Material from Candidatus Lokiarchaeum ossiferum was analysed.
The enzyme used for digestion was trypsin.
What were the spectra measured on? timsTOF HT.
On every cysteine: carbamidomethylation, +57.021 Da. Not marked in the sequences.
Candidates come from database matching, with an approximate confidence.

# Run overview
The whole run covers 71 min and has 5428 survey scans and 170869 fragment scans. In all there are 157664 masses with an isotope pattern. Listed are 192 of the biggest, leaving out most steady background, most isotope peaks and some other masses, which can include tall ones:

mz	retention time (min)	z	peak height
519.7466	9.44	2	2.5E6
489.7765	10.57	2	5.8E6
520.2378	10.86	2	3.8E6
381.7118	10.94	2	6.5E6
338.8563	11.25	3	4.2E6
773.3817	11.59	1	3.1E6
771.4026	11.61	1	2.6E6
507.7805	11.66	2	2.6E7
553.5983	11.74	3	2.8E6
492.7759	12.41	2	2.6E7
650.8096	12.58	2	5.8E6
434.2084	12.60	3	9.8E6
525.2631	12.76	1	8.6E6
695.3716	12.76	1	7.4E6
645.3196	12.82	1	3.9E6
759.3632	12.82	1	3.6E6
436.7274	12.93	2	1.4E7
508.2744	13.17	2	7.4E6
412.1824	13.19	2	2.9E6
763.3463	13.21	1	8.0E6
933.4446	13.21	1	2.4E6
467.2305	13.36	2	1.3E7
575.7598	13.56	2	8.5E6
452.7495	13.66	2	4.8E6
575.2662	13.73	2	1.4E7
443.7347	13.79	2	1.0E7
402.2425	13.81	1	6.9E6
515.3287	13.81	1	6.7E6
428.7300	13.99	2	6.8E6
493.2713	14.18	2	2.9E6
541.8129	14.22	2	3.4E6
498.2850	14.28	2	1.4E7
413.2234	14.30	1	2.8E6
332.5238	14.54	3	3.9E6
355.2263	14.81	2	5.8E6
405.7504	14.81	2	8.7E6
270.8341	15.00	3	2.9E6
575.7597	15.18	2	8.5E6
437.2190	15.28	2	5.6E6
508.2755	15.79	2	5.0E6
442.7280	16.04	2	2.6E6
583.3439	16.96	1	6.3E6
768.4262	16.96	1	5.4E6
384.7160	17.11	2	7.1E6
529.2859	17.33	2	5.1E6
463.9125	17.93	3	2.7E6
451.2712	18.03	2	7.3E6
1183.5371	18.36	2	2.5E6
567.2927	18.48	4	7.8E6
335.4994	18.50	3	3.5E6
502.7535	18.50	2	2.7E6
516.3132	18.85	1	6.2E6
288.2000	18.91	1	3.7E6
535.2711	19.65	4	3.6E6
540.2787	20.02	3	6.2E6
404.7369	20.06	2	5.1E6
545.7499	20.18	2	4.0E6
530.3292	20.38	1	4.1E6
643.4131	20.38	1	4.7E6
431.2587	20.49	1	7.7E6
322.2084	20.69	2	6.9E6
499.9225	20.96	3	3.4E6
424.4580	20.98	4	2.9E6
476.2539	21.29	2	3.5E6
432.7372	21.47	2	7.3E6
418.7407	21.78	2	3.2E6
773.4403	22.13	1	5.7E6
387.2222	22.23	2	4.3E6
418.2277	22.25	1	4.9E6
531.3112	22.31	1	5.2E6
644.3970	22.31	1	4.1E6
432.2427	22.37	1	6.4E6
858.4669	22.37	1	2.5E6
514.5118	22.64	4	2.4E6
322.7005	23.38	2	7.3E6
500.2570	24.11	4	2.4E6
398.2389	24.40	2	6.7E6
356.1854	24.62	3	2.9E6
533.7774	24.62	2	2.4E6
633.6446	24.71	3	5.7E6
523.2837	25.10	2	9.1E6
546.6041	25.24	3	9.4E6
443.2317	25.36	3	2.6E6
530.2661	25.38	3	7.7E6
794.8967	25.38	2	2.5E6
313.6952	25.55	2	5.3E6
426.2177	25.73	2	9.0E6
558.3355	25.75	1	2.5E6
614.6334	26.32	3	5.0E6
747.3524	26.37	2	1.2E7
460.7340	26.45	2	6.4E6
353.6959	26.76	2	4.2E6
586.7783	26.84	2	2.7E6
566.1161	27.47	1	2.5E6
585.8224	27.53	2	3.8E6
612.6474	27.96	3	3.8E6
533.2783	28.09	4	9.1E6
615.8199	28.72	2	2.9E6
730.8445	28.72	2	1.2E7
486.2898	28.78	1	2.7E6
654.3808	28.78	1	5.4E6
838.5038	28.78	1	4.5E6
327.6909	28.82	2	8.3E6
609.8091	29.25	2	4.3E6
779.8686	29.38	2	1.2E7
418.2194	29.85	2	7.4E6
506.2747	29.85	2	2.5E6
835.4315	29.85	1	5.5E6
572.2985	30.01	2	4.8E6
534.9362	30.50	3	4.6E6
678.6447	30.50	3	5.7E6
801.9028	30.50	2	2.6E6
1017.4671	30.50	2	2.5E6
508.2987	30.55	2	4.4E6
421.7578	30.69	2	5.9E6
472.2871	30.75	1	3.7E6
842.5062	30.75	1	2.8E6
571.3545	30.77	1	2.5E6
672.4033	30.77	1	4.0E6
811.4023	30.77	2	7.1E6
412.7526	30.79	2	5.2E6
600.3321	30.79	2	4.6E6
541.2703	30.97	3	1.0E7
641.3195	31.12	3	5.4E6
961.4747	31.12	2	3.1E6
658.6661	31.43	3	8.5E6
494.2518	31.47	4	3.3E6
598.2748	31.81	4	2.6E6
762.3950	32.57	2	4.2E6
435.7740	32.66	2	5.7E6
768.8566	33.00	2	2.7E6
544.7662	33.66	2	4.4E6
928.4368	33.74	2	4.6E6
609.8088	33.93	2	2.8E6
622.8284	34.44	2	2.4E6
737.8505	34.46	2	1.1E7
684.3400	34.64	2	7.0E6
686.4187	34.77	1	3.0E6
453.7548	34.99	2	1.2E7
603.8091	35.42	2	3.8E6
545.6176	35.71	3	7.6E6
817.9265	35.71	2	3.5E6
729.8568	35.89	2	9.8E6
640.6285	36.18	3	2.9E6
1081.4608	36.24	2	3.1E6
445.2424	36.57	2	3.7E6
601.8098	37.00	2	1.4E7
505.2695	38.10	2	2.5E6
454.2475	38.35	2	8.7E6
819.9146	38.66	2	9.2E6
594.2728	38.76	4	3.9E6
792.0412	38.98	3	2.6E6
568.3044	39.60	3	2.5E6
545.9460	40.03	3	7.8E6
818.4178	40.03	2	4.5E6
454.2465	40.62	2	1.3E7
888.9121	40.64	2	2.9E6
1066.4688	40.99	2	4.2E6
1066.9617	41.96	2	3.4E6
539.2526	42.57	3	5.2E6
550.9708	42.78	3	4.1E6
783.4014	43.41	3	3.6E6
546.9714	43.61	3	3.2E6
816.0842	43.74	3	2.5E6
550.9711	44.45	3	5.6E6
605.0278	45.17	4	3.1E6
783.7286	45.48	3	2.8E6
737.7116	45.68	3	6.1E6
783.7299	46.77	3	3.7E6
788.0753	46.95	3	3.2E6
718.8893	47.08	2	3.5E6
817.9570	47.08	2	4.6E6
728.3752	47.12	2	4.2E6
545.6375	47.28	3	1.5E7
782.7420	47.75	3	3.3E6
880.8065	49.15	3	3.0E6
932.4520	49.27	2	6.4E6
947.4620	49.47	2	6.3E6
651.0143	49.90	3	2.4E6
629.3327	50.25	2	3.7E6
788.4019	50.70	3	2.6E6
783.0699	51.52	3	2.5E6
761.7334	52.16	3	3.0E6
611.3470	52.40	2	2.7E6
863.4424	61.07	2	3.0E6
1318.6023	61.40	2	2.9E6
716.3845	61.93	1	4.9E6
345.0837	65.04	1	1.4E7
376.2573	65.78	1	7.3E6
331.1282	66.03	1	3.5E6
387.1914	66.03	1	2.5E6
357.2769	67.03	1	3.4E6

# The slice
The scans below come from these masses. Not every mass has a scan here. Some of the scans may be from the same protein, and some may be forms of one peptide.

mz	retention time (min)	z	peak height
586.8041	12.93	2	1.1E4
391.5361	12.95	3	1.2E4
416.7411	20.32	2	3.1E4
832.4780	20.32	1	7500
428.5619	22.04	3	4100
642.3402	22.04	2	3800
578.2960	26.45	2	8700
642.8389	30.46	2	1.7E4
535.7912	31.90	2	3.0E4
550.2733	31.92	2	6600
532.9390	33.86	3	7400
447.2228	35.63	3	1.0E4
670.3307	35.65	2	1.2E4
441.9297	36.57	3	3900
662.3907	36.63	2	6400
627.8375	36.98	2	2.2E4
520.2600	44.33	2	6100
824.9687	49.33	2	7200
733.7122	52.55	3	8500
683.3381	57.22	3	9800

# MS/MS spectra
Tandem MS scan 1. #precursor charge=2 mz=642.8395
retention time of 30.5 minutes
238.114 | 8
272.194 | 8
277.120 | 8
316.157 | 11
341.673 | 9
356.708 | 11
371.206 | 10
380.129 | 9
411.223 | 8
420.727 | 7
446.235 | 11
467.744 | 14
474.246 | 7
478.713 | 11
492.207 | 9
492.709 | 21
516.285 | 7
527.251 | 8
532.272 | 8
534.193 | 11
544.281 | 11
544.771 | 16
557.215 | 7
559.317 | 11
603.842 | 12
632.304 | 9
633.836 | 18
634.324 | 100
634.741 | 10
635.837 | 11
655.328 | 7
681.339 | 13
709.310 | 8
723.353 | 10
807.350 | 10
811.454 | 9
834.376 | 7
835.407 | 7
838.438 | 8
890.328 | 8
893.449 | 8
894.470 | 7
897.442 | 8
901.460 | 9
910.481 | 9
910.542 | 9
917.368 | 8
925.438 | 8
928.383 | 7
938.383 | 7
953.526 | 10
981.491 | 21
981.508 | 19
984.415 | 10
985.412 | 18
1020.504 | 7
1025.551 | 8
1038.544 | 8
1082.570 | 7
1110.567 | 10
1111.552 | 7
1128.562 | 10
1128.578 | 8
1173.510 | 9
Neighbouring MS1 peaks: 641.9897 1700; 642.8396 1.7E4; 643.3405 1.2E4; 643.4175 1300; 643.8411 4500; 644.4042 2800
Leading candidate: KVYGIYNNQGK selected as M+1
ID confidence: less likely, 30%
Not ruled out: none
Peak identities:
y4: 446.235
y6 +YN: 723.353
y8 +GI: 893.449
b7: 838.438
b8-H2O^2+: 467.744
b9-NH3^2+: 532.272
p-NH3^2+: 633.836

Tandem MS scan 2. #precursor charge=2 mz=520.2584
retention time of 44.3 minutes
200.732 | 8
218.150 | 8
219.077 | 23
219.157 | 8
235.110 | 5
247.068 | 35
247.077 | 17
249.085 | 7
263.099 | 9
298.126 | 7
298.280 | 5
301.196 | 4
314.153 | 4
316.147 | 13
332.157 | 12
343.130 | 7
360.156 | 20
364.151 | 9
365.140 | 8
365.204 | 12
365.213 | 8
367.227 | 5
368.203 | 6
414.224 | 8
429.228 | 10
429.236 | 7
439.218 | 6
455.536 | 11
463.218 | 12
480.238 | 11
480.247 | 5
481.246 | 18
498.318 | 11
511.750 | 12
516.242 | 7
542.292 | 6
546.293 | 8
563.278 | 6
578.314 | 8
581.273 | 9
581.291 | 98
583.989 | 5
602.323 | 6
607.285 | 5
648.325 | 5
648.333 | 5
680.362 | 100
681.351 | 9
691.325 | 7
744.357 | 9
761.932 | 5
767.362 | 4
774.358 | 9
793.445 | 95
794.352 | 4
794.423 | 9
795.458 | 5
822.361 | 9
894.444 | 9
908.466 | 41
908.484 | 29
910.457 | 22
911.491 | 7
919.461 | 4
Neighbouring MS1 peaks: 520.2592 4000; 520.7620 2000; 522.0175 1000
Leading candidate: MDLVTDFAK
ID confidence: almost certain, 99%
Not ruled out: none
Peak identities:
y2 +AK: 218.150
y3 +F: 365.213
y4 +D: 480.247
y5 +T: 581.291
y6 +V: 680.362
y7 +L: 793.445
y8 +D: 908.466
b2 +MD: 247.077
b3 +L: 360.156
b7: 822.361
y4-NH3: 463.218
y5-H2O: 563.278
a2: 219.077
p-NH3^2+: 511.750
internal-TDF: 364.151
internal-DLVT: 429.236

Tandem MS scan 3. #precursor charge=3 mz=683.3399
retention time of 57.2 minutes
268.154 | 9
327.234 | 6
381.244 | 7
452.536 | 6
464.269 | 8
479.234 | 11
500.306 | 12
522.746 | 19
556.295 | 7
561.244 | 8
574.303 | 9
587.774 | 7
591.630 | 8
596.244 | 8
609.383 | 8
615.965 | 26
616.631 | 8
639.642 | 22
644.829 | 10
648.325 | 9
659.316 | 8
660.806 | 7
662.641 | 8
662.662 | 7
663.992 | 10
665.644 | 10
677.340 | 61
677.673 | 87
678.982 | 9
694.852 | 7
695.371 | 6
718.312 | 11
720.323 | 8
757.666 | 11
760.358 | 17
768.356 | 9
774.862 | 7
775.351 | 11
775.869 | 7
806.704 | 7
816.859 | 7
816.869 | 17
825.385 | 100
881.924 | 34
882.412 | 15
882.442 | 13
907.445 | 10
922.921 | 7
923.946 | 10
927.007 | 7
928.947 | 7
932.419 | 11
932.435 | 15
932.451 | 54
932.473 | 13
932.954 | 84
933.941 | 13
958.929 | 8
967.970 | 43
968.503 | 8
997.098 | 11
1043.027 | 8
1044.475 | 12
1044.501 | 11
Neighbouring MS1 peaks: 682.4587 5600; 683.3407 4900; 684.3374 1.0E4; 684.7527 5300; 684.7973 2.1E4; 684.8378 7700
Leading candidate: IATLTIDFEHFENDLNR
ID confidence: almost certain, 99%
Not ruled out: none
Peak identities:
y6: 760.358
y8 +HF: 1044.475
y8^2+: 522.746
y10^2+ +FE: 660.806
y11^2+ +D: 718.312
y12^2+ +I: 774.862
y13^2+ +T: 825.385
y14^2+ +L: 881.924
y15^2+ +T: 932.451
y16^2+ +A: 967.970
b5: 500.306
b11^2+: 644.829
y13-NH3^2+: 816.869
y15-NH3^2+: 923.946
b4-H2O: 381.244
b16-NH3^2+: 928.947
p-H2O^3+: 677.340
p-NH3^3+: 677.673
internal-FEHF: 561.244
y15^2+ isotope: 932.954

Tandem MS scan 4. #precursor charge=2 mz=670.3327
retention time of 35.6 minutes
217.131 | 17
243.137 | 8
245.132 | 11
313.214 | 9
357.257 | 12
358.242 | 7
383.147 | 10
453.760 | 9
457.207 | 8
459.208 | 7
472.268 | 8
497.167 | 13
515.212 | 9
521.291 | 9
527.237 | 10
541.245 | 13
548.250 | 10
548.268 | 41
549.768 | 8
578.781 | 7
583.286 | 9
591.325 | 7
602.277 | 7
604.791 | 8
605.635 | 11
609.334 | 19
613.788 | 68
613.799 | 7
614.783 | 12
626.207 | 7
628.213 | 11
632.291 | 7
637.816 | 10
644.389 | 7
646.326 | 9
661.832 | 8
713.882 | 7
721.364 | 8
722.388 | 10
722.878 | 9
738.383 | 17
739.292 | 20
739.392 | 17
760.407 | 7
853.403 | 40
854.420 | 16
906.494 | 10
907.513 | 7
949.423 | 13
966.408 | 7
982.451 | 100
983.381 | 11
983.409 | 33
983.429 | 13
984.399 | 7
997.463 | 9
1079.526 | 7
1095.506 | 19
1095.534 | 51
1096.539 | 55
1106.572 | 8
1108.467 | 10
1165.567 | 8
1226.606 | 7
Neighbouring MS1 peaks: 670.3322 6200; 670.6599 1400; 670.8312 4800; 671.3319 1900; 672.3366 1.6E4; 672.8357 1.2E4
Leading candidate: LMLEDEHDPLK
ID confidence: almost certain, 99%
Not ruled out: none
Peak identities:
y3 +PLK: 357.257
y4 +D: 472.268
y5 +H: 609.334
y6 +E: 738.383
y7 +D: 853.403
y8 +E: 982.451
y9 +L: 1095.534
y9^2+: 548.268
y10^2+ +M: 613.788
b2 +LM: 245.132
b5 +LED: 602.277
b8 +EHD: 983.409
y5-H2O: 591.325
y6-NH3: 721.364
y10-H2O^2+: 604.791
y9 isotope: 1096.539

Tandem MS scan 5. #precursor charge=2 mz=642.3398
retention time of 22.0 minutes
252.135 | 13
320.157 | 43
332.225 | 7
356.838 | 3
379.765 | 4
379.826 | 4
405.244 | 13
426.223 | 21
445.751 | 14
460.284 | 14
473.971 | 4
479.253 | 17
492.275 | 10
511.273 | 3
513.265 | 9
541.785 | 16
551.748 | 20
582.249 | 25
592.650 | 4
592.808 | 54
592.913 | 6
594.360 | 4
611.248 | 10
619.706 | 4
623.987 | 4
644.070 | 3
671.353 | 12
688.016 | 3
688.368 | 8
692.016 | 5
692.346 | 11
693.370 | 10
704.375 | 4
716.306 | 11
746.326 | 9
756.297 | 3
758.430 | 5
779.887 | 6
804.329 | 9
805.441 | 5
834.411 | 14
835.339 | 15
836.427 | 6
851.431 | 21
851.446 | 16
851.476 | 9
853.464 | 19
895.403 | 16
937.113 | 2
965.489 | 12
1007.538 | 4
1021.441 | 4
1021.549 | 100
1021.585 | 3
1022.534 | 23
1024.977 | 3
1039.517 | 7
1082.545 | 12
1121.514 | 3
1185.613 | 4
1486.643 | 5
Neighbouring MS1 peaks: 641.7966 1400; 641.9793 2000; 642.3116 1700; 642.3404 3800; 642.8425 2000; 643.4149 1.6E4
Leading candidate: VYGIYNNQGKK
ID confidence: almost certain, 99%
Not ruled out: none
Peak identities:
y3 +GKK: 332.225
y4 +Q: 460.284
y6 +NN: 688.368
y7 +Y: 851.431
y7^2+: 426.223
y9 +GI: 1021.549
y9^2+: 511.273
y10^2+ +Y: 592.808
b3 +VYG: 320.157
y6-NH3: 671.353
y7-NH3: 834.411
b6-H2O: 692.346

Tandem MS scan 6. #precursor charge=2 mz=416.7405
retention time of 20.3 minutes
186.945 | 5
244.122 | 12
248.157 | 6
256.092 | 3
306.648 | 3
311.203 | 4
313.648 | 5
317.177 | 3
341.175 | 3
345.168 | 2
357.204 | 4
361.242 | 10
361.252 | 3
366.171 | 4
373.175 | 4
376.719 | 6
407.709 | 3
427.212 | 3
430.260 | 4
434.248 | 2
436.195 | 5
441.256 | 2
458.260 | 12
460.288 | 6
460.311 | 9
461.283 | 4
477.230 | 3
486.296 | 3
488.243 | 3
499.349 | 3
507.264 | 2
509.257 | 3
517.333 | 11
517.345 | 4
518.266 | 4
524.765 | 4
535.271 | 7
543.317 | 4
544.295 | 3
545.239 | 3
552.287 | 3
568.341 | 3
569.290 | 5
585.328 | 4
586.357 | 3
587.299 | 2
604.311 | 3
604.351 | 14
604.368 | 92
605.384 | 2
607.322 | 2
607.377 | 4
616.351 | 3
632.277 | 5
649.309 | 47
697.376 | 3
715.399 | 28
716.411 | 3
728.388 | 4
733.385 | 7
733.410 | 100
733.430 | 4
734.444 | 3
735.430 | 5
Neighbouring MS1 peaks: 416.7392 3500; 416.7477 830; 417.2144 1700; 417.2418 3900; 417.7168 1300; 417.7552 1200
Leading candidate: VESGVLTK
ID confidence: almost certain, 99%
Not ruled out: none
Peak identities:
y2 +TK: 248.157
y3 +L: 361.242
y4 +V: 460.311
y5 +G: 517.333
y6 +S: 604.368
y7 +E: 733.410
b4: 373.175
b6 +VL: 585.328
y6-H2O: 586.357
y7-H2O: 715.399

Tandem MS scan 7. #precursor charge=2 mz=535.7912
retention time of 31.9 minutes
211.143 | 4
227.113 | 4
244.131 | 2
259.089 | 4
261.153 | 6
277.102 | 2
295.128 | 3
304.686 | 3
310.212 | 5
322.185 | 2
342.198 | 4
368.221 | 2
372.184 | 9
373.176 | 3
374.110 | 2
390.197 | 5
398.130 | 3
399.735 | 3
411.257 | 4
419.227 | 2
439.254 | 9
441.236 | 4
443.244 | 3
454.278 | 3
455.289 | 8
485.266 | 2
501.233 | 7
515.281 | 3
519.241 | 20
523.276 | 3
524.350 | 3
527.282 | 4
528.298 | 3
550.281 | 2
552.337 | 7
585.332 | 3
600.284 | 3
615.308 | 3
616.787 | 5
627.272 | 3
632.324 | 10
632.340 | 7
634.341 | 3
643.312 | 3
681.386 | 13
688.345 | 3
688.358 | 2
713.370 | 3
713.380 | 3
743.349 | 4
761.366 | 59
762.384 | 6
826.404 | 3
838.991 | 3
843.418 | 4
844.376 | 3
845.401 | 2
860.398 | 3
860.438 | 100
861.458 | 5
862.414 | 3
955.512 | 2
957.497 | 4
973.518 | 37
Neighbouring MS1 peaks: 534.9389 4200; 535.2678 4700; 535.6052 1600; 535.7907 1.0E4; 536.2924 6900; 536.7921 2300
Leading candidate: PLVEIEENK
ID confidence: almost certain, 99%
Not ruled out: none
Peak identities:
y2 +NK: 261.153
y3 +E: 390.197
y4 +E: 519.241
y5 +I: 632.324
y6 +E: 761.366
y7 +V: 860.438
y8 +L: 973.518
b2 +PL: 211.143
b3 +V: 310.212
b4 +E: 439.254
b5 +I: 552.337
b6 +E: 681.386
y2-NH3: 244.131
y3-H2O: 372.184
y3-NH3: 373.176
y4-H2O: 501.233
y6-H2O: 743.349
y8-H2O: 955.512
a4: 411.257
p-NH3^2+: 527.282

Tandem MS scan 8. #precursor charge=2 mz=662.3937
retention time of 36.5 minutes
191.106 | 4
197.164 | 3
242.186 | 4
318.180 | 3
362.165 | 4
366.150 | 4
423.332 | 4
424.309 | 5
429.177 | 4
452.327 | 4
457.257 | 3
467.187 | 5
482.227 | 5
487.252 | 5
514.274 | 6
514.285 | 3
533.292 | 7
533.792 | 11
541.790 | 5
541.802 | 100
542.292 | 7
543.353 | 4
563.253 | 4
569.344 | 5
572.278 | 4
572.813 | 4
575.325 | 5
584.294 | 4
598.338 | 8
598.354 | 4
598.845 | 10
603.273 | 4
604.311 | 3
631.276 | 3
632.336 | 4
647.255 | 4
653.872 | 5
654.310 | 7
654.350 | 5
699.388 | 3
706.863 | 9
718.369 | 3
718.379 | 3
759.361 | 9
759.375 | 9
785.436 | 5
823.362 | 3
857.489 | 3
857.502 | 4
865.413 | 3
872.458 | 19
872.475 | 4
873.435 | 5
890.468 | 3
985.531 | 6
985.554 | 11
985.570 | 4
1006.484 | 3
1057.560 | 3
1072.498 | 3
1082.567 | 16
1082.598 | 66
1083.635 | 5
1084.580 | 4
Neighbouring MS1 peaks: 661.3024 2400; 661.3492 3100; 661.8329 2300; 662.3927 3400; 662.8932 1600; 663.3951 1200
Leading candidate: KIPLLNNNIER
ID confidence: almost certain, 99%
Not ruled out: none
Peak identities:
y6: 759.375
y7 +L: 872.458
y8 +L: 985.531
y9 +P: 1082.598
y9^2+: 541.802
y10^2+ +I: 598.338
b2 +KI: 242.186
b4 +PL: 452.327
b10^2+: 575.325
y9-NH3^2+: 533.292
p-NH3^2+: 653.872
y10^2+ isotope: 598.845

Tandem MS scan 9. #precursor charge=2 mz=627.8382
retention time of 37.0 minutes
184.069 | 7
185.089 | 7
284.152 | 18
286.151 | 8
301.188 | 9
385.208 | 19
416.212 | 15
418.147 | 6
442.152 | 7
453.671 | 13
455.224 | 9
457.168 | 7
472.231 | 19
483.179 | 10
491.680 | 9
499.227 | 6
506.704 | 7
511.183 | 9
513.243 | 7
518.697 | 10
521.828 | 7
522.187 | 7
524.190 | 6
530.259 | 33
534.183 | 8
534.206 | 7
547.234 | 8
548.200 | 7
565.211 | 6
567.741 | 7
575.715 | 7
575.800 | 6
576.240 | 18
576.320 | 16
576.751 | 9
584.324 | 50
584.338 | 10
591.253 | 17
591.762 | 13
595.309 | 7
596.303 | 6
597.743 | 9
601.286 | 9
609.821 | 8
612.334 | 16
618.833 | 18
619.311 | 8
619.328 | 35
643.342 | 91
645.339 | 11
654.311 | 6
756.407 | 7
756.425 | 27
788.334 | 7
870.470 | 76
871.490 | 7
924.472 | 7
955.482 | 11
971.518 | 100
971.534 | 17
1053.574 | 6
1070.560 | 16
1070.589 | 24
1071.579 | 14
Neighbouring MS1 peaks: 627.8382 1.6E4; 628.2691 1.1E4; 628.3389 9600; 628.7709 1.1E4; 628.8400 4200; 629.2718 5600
Leading candidate: SPVTNIINDGPK
ID confidence: almost certain, 99%
Not ruled out: none
Peak identities:
y3 +GPK: 301.188
y4 +D: 416.212
y5 +N: 530.259
y6 +I: 643.342
y7 +I: 756.425
y8 +N: 870.470
y9 +T: 971.518
y10 +V: 1070.589
y11^2+ +P: 584.324
b2 +SP: 185.089
b4 +VT: 385.208
b6 +NI: 612.334
y10-NH3: 1053.574
b6-NH3: 595.309
a6: 584.338
p-H2O^2+: 618.833
p-NH3^2+: 619.328

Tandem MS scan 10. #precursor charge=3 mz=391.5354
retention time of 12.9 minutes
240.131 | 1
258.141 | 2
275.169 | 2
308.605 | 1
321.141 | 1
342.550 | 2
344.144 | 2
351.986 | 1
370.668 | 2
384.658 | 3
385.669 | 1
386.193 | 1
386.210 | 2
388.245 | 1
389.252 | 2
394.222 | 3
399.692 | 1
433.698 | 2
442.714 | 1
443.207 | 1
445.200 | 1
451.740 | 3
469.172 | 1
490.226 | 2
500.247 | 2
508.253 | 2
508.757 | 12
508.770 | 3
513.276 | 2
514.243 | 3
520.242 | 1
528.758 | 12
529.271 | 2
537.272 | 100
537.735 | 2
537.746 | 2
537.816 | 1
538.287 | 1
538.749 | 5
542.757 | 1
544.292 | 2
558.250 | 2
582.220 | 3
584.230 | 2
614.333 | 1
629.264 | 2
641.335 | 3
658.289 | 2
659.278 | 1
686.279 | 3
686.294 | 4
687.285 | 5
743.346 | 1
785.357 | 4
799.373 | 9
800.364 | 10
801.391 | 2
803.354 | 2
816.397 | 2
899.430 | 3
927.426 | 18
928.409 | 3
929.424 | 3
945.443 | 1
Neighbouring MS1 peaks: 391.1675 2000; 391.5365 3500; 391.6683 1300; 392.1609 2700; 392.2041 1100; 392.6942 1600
Leading candidate: VGNDRNELQK
ID confidence: almost certain, 98%
Not ruled out: none
Peak identities:
y2 +QK: 275.169
y6^2+: 394.222
y7^2+ +D: 451.740
y8^2+ +N: 508.757
y9^2+ +G: 537.272
b7: 785.357
y2-NH3: 258.141
y8-NH3^2+: 500.247
y9-NH3^2+: 528.758
internal-RNEL: 513.276

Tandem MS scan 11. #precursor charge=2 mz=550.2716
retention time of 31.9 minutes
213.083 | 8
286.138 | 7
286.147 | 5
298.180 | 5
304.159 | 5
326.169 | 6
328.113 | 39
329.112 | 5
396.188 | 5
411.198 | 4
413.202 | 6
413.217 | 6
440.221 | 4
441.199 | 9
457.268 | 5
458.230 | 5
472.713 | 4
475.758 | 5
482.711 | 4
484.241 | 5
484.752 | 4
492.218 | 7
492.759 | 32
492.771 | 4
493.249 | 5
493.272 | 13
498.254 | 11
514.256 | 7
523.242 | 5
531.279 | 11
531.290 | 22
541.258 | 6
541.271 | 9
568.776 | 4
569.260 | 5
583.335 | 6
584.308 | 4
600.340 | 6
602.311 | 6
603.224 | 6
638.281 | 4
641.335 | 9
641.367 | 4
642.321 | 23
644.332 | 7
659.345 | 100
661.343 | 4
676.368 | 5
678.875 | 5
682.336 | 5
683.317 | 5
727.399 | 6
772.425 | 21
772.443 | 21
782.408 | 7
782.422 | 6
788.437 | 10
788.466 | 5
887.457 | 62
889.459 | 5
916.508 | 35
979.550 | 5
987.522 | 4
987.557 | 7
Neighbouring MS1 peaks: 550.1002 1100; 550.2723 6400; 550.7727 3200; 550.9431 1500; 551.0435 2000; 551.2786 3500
Leading candidate: DPDLQNLER
ID confidence: almost certain, 99%
Not ruled out: none
Peak identities:
y2 +ER: 304.159
y4 +NL: 531.290
y5 +Q: 659.345
y6 +L: 772.425
y7 +D: 887.457
y8^2+ +P: 492.759
b3 +DPD: 328.113
b4 +L: 441.199
b5 +Q: 569.260
y2-H2O: 286.147
y4-NH3: 514.256
y5-H2O: 641.335
y5-NH3: 642.321
y8-NH3^2+: 484.241
a4: 413.202
a5: 541.258
p-H2O^2+: 541.271
internal-PDL: 326.169

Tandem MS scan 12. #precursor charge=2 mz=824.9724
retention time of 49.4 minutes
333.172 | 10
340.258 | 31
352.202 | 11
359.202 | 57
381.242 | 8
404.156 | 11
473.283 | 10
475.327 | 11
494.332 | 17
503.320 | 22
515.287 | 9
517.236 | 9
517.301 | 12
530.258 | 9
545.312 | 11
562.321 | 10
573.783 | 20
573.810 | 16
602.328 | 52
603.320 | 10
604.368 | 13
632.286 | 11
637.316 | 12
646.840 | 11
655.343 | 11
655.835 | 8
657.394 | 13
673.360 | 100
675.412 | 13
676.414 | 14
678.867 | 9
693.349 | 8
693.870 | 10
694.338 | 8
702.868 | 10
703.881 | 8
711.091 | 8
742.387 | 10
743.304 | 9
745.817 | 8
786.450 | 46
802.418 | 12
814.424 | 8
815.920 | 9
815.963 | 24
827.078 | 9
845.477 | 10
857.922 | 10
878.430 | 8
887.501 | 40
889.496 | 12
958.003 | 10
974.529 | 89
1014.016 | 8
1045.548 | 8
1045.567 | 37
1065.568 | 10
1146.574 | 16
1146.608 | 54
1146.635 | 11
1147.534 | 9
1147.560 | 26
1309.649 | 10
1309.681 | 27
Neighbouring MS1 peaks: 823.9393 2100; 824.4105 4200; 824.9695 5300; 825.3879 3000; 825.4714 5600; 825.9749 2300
Leading candidate: LLIYTASTLASGVPSR
ID confidence: more likely than not, 75%
Not ruled out: none
Peak identities:
y3 +PSR: 359.202
y5 +GV: 515.287
y6 +S: 602.328
y7 +A: 673.360
y8 +L: 786.450
y9 +T: 887.501
y10 +S: 974.529
y11 +A: 1045.567
y12 +T: 1146.608
y12^2+: 573.810
y13 +Y: 1309.681
y13^2+: 655.343
b3 +LLI: 340.258
b4 +Y: 503.320
b5 +T: 604.368
b6 +A: 675.412
y13-NH3^2+: 646.840
y14-H2O^2+: 702.868
b6-H2O: 657.394
b8-H2O: 845.477
a4: 475.327
p-H2O^2+: 815.963

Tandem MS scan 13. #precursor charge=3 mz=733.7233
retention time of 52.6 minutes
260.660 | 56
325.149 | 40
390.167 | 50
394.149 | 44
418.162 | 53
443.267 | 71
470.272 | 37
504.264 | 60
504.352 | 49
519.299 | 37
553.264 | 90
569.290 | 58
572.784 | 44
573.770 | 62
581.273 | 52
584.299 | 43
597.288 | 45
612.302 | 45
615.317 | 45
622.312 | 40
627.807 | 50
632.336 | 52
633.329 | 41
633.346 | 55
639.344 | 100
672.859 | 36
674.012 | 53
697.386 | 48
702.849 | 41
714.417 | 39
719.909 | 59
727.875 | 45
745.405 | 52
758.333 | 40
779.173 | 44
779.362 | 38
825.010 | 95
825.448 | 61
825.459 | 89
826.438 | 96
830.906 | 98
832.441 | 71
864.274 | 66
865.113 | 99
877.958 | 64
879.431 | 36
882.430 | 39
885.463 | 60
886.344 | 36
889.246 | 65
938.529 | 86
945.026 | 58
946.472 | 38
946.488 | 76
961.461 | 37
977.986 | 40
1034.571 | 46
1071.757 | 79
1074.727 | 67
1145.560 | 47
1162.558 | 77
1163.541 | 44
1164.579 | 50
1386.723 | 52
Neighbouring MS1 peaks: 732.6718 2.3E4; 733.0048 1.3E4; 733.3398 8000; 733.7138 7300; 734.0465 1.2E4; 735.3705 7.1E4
Leading candidate: IIENINQIVSENSLEENIK
ID confidence: highly likely, 90%
Not ruled out: none
Peak identities:
y6: 745.405
y7 +S: 832.441
y8 +N: 946.488
y10 +SE: 1162.558
y16^3+: 615.317
b6: 697.386
b7 +Q: 825.448
b8 +I: 938.529
y10-H2O^2+: 572.784
y11-H2O^2+: 622.312
y17-H2O^2+: 977.986

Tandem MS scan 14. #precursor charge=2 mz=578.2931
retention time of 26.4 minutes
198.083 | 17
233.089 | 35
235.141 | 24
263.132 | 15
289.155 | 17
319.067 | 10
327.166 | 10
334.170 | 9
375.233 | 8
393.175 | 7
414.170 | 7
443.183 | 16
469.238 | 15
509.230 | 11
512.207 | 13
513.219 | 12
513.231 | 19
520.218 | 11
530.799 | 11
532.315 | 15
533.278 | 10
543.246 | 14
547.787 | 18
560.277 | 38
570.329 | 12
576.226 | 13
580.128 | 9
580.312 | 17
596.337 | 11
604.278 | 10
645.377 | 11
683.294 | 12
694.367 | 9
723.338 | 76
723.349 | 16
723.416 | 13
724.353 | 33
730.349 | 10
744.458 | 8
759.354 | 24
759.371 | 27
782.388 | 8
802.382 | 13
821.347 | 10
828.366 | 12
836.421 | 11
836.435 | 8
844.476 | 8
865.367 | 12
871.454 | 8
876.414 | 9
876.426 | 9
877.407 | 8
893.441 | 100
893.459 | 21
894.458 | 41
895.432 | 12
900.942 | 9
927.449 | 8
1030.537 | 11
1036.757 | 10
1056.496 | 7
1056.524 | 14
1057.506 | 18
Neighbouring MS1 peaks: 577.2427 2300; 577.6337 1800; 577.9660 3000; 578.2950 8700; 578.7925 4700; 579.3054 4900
Against scan 5, this peptide measures about 128.09 Da lighter. Shifted by that mass: that scan's y6 to 560.277 (y5 here), y7 to 723.338 (y6 here), y9 to 893.441 (y8 here).
Leading candidate: VYGIYNNQGK
ID confidence: almost certain, 99%
Not ruled out: none
Peak identities:
y5: 560.277
y6 +Y: 723.338
y7 +I: 836.421
y8 +G: 893.441
y9 +Y: 1056.496
y5-NH3: 543.246
y8-NH3: 876.426
a2: 235.141
internal-NNQG: 414.170

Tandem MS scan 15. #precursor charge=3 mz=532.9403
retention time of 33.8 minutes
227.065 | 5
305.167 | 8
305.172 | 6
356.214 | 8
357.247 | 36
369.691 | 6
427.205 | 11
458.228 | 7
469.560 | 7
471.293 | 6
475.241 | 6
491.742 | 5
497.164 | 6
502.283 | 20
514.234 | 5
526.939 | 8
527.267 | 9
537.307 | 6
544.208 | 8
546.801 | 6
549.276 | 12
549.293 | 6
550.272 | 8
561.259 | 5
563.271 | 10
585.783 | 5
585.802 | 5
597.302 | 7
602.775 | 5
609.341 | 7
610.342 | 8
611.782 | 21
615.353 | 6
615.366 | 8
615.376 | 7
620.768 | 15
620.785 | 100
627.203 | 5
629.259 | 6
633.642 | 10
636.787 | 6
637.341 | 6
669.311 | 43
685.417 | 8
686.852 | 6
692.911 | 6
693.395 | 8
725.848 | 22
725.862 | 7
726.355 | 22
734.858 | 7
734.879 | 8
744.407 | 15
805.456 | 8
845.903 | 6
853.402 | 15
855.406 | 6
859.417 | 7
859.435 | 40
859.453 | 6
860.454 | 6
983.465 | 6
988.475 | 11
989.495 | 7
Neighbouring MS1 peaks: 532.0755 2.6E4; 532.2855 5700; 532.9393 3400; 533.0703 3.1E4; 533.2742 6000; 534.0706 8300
Relative to scan 4, the neutral mass is about 257.15 Da heavier. Shared peaks include that scan's y3, y5 and y7. Shifted by that mass: that scan's b2 to 502.283 (b4 here), b5 to 859.435 (b7 here).
Leading candidate: TRLMLEDEHDPLK
ID confidence: almost certain, 99%
Not ruled out: none
Peak identities:
y3 +PLK: 357.247
y5 +HD: 609.341
y5^2+: 305.172
y6^2+ +E: 369.691
y7 +D: 853.402
y7^2+: 427.205
b4: 502.283
b5 +L: 615.366
b6 +E: 744.407
b7 +D: 859.435
b8 +E: 988.475
b9^2+ +H: 563.271
b10^2+ +D: 620.785
b11^2+ +P: 669.311
b12^2+ +L: 725.848
b10-H2O^2+: 611.782
p-H2O^3+: 526.939
p-NH3^3+: 527.267
internal-DEHD: 497.164
b12^2+ isotope: 726.355

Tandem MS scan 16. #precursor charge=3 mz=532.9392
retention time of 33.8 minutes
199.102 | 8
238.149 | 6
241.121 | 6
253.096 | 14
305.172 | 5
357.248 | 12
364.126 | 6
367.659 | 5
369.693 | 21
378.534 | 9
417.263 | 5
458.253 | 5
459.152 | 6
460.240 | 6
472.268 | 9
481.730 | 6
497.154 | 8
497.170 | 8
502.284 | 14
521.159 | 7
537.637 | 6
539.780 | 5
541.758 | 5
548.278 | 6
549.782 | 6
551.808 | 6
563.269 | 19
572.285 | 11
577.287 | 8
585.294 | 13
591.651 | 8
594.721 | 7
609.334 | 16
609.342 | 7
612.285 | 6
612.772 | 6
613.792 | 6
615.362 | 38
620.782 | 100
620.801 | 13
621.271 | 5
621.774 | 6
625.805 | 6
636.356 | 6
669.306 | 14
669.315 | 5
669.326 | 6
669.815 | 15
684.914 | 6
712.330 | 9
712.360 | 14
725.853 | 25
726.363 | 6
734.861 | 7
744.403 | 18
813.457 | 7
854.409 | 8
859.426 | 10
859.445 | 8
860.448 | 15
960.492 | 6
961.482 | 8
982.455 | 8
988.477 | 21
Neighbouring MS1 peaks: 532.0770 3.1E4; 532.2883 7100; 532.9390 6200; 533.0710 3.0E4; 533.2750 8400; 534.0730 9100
The same precursor as scan 15 and at about the same time. Recurring here: scan 15's b9^2+, b10^2+, b11^2+, b12^2+, y3, y5, y5^2+ and y6^2+.
Leading candidate: TRLMLEDEHDPLK
ID confidence: almost certain, 99%
Not ruled out: none
Peak identities:
y3 +PLK: 357.248
y4 +D: 472.268
y5 +H: 609.334
y5^2+: 305.172
y6^2+ +E: 369.693
y8 +ED: 982.455
y9^2+ +L: 548.278
y10^2+ +M: 613.792
b4: 502.284
b5 +L: 615.362
b6 +E: 744.403
b7 +D: 859.426
b8 +E: 988.477
b9^2+ +H: 563.269
b10^2+ +D: 620.782
b11^2+ +P: 669.315
b12^2+ +L: 725.853

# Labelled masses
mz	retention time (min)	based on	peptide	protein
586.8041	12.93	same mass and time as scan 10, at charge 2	VGNDRNELQK	Uncharacterized protein (A0ABY6I0C3)
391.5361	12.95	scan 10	VGNDRNELQK	Uncharacterized protein (A0ABY6I0C3)
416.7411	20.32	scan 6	VESGVLTK	-
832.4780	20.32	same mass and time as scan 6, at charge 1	VESGVLTK	-
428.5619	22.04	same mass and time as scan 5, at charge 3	VYGIYNNQGKK	Uncharacterized protein (A0ABY6I0C3)
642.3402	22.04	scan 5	VYGIYNNQGKK	Uncharacterized protein (A0ABY6I0C3)
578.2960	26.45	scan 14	VYGIYNNQGK	Uncharacterized protein (A0ABY6I0C3)
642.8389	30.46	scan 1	KVYGIYNNQGK selected as M+1 (only a guess)	Uncharacterized protein (A0ABY6I0C3), if the peptide is right
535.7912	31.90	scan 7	PLVEIEENK	MobA-like NTP transferase domain-containing protein (A0ABY6HWM5)
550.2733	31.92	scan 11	DPDLQNLER	Uncharacterized protein (A0ABY6I0C3)
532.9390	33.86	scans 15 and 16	TRLMLEDEHDPLK	Uncharacterized protein (A0ABY6I0C3)
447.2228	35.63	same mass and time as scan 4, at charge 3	LMLEDEHDPLK	Uncharacterized protein (A0ABY6I0C3)
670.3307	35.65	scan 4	LMLEDEHDPLK	Uncharacterized protein (A0ABY6I0C3)
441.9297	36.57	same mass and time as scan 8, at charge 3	KIPLLNNNIER	Uncharacterized protein (A0ABY6I0C3)
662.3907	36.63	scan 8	KIPLLNNNIER	Uncharacterized protein (A0ABY6I0C3)
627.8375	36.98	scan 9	SPVTNIINDGPK	Uncharacterized protein (A0ABY6I0C3)
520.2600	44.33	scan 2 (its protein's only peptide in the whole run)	MDLVTDFAK	HTH asnC-type domain-containing protein (A0ABY6HR49) (rests on one peptide)
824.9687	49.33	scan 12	LLIYTASTLASGVPSR (uncertain)	-
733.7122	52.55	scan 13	IIENINQIVSENSLEENIK	Uncharacterized protein (A0ABY6I0C3)
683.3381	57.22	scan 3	IATLTIDFEHFENDLNR	Uncharacterized protein (A0ABY6I0C3)

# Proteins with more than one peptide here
- Scans 3, 4, 5, 8, 9, 10, 11, 13, 14, 15 and 16: 10 peptides of Uncharacterized protein (NEF87_004556, A0ABY6I0C3). These scans cover residues 108-118, 168-178, 213-221, 271-282, 293-305, 314-332, 364-380 and 392-401 of its 419 residues. Scan 1 may belong here too.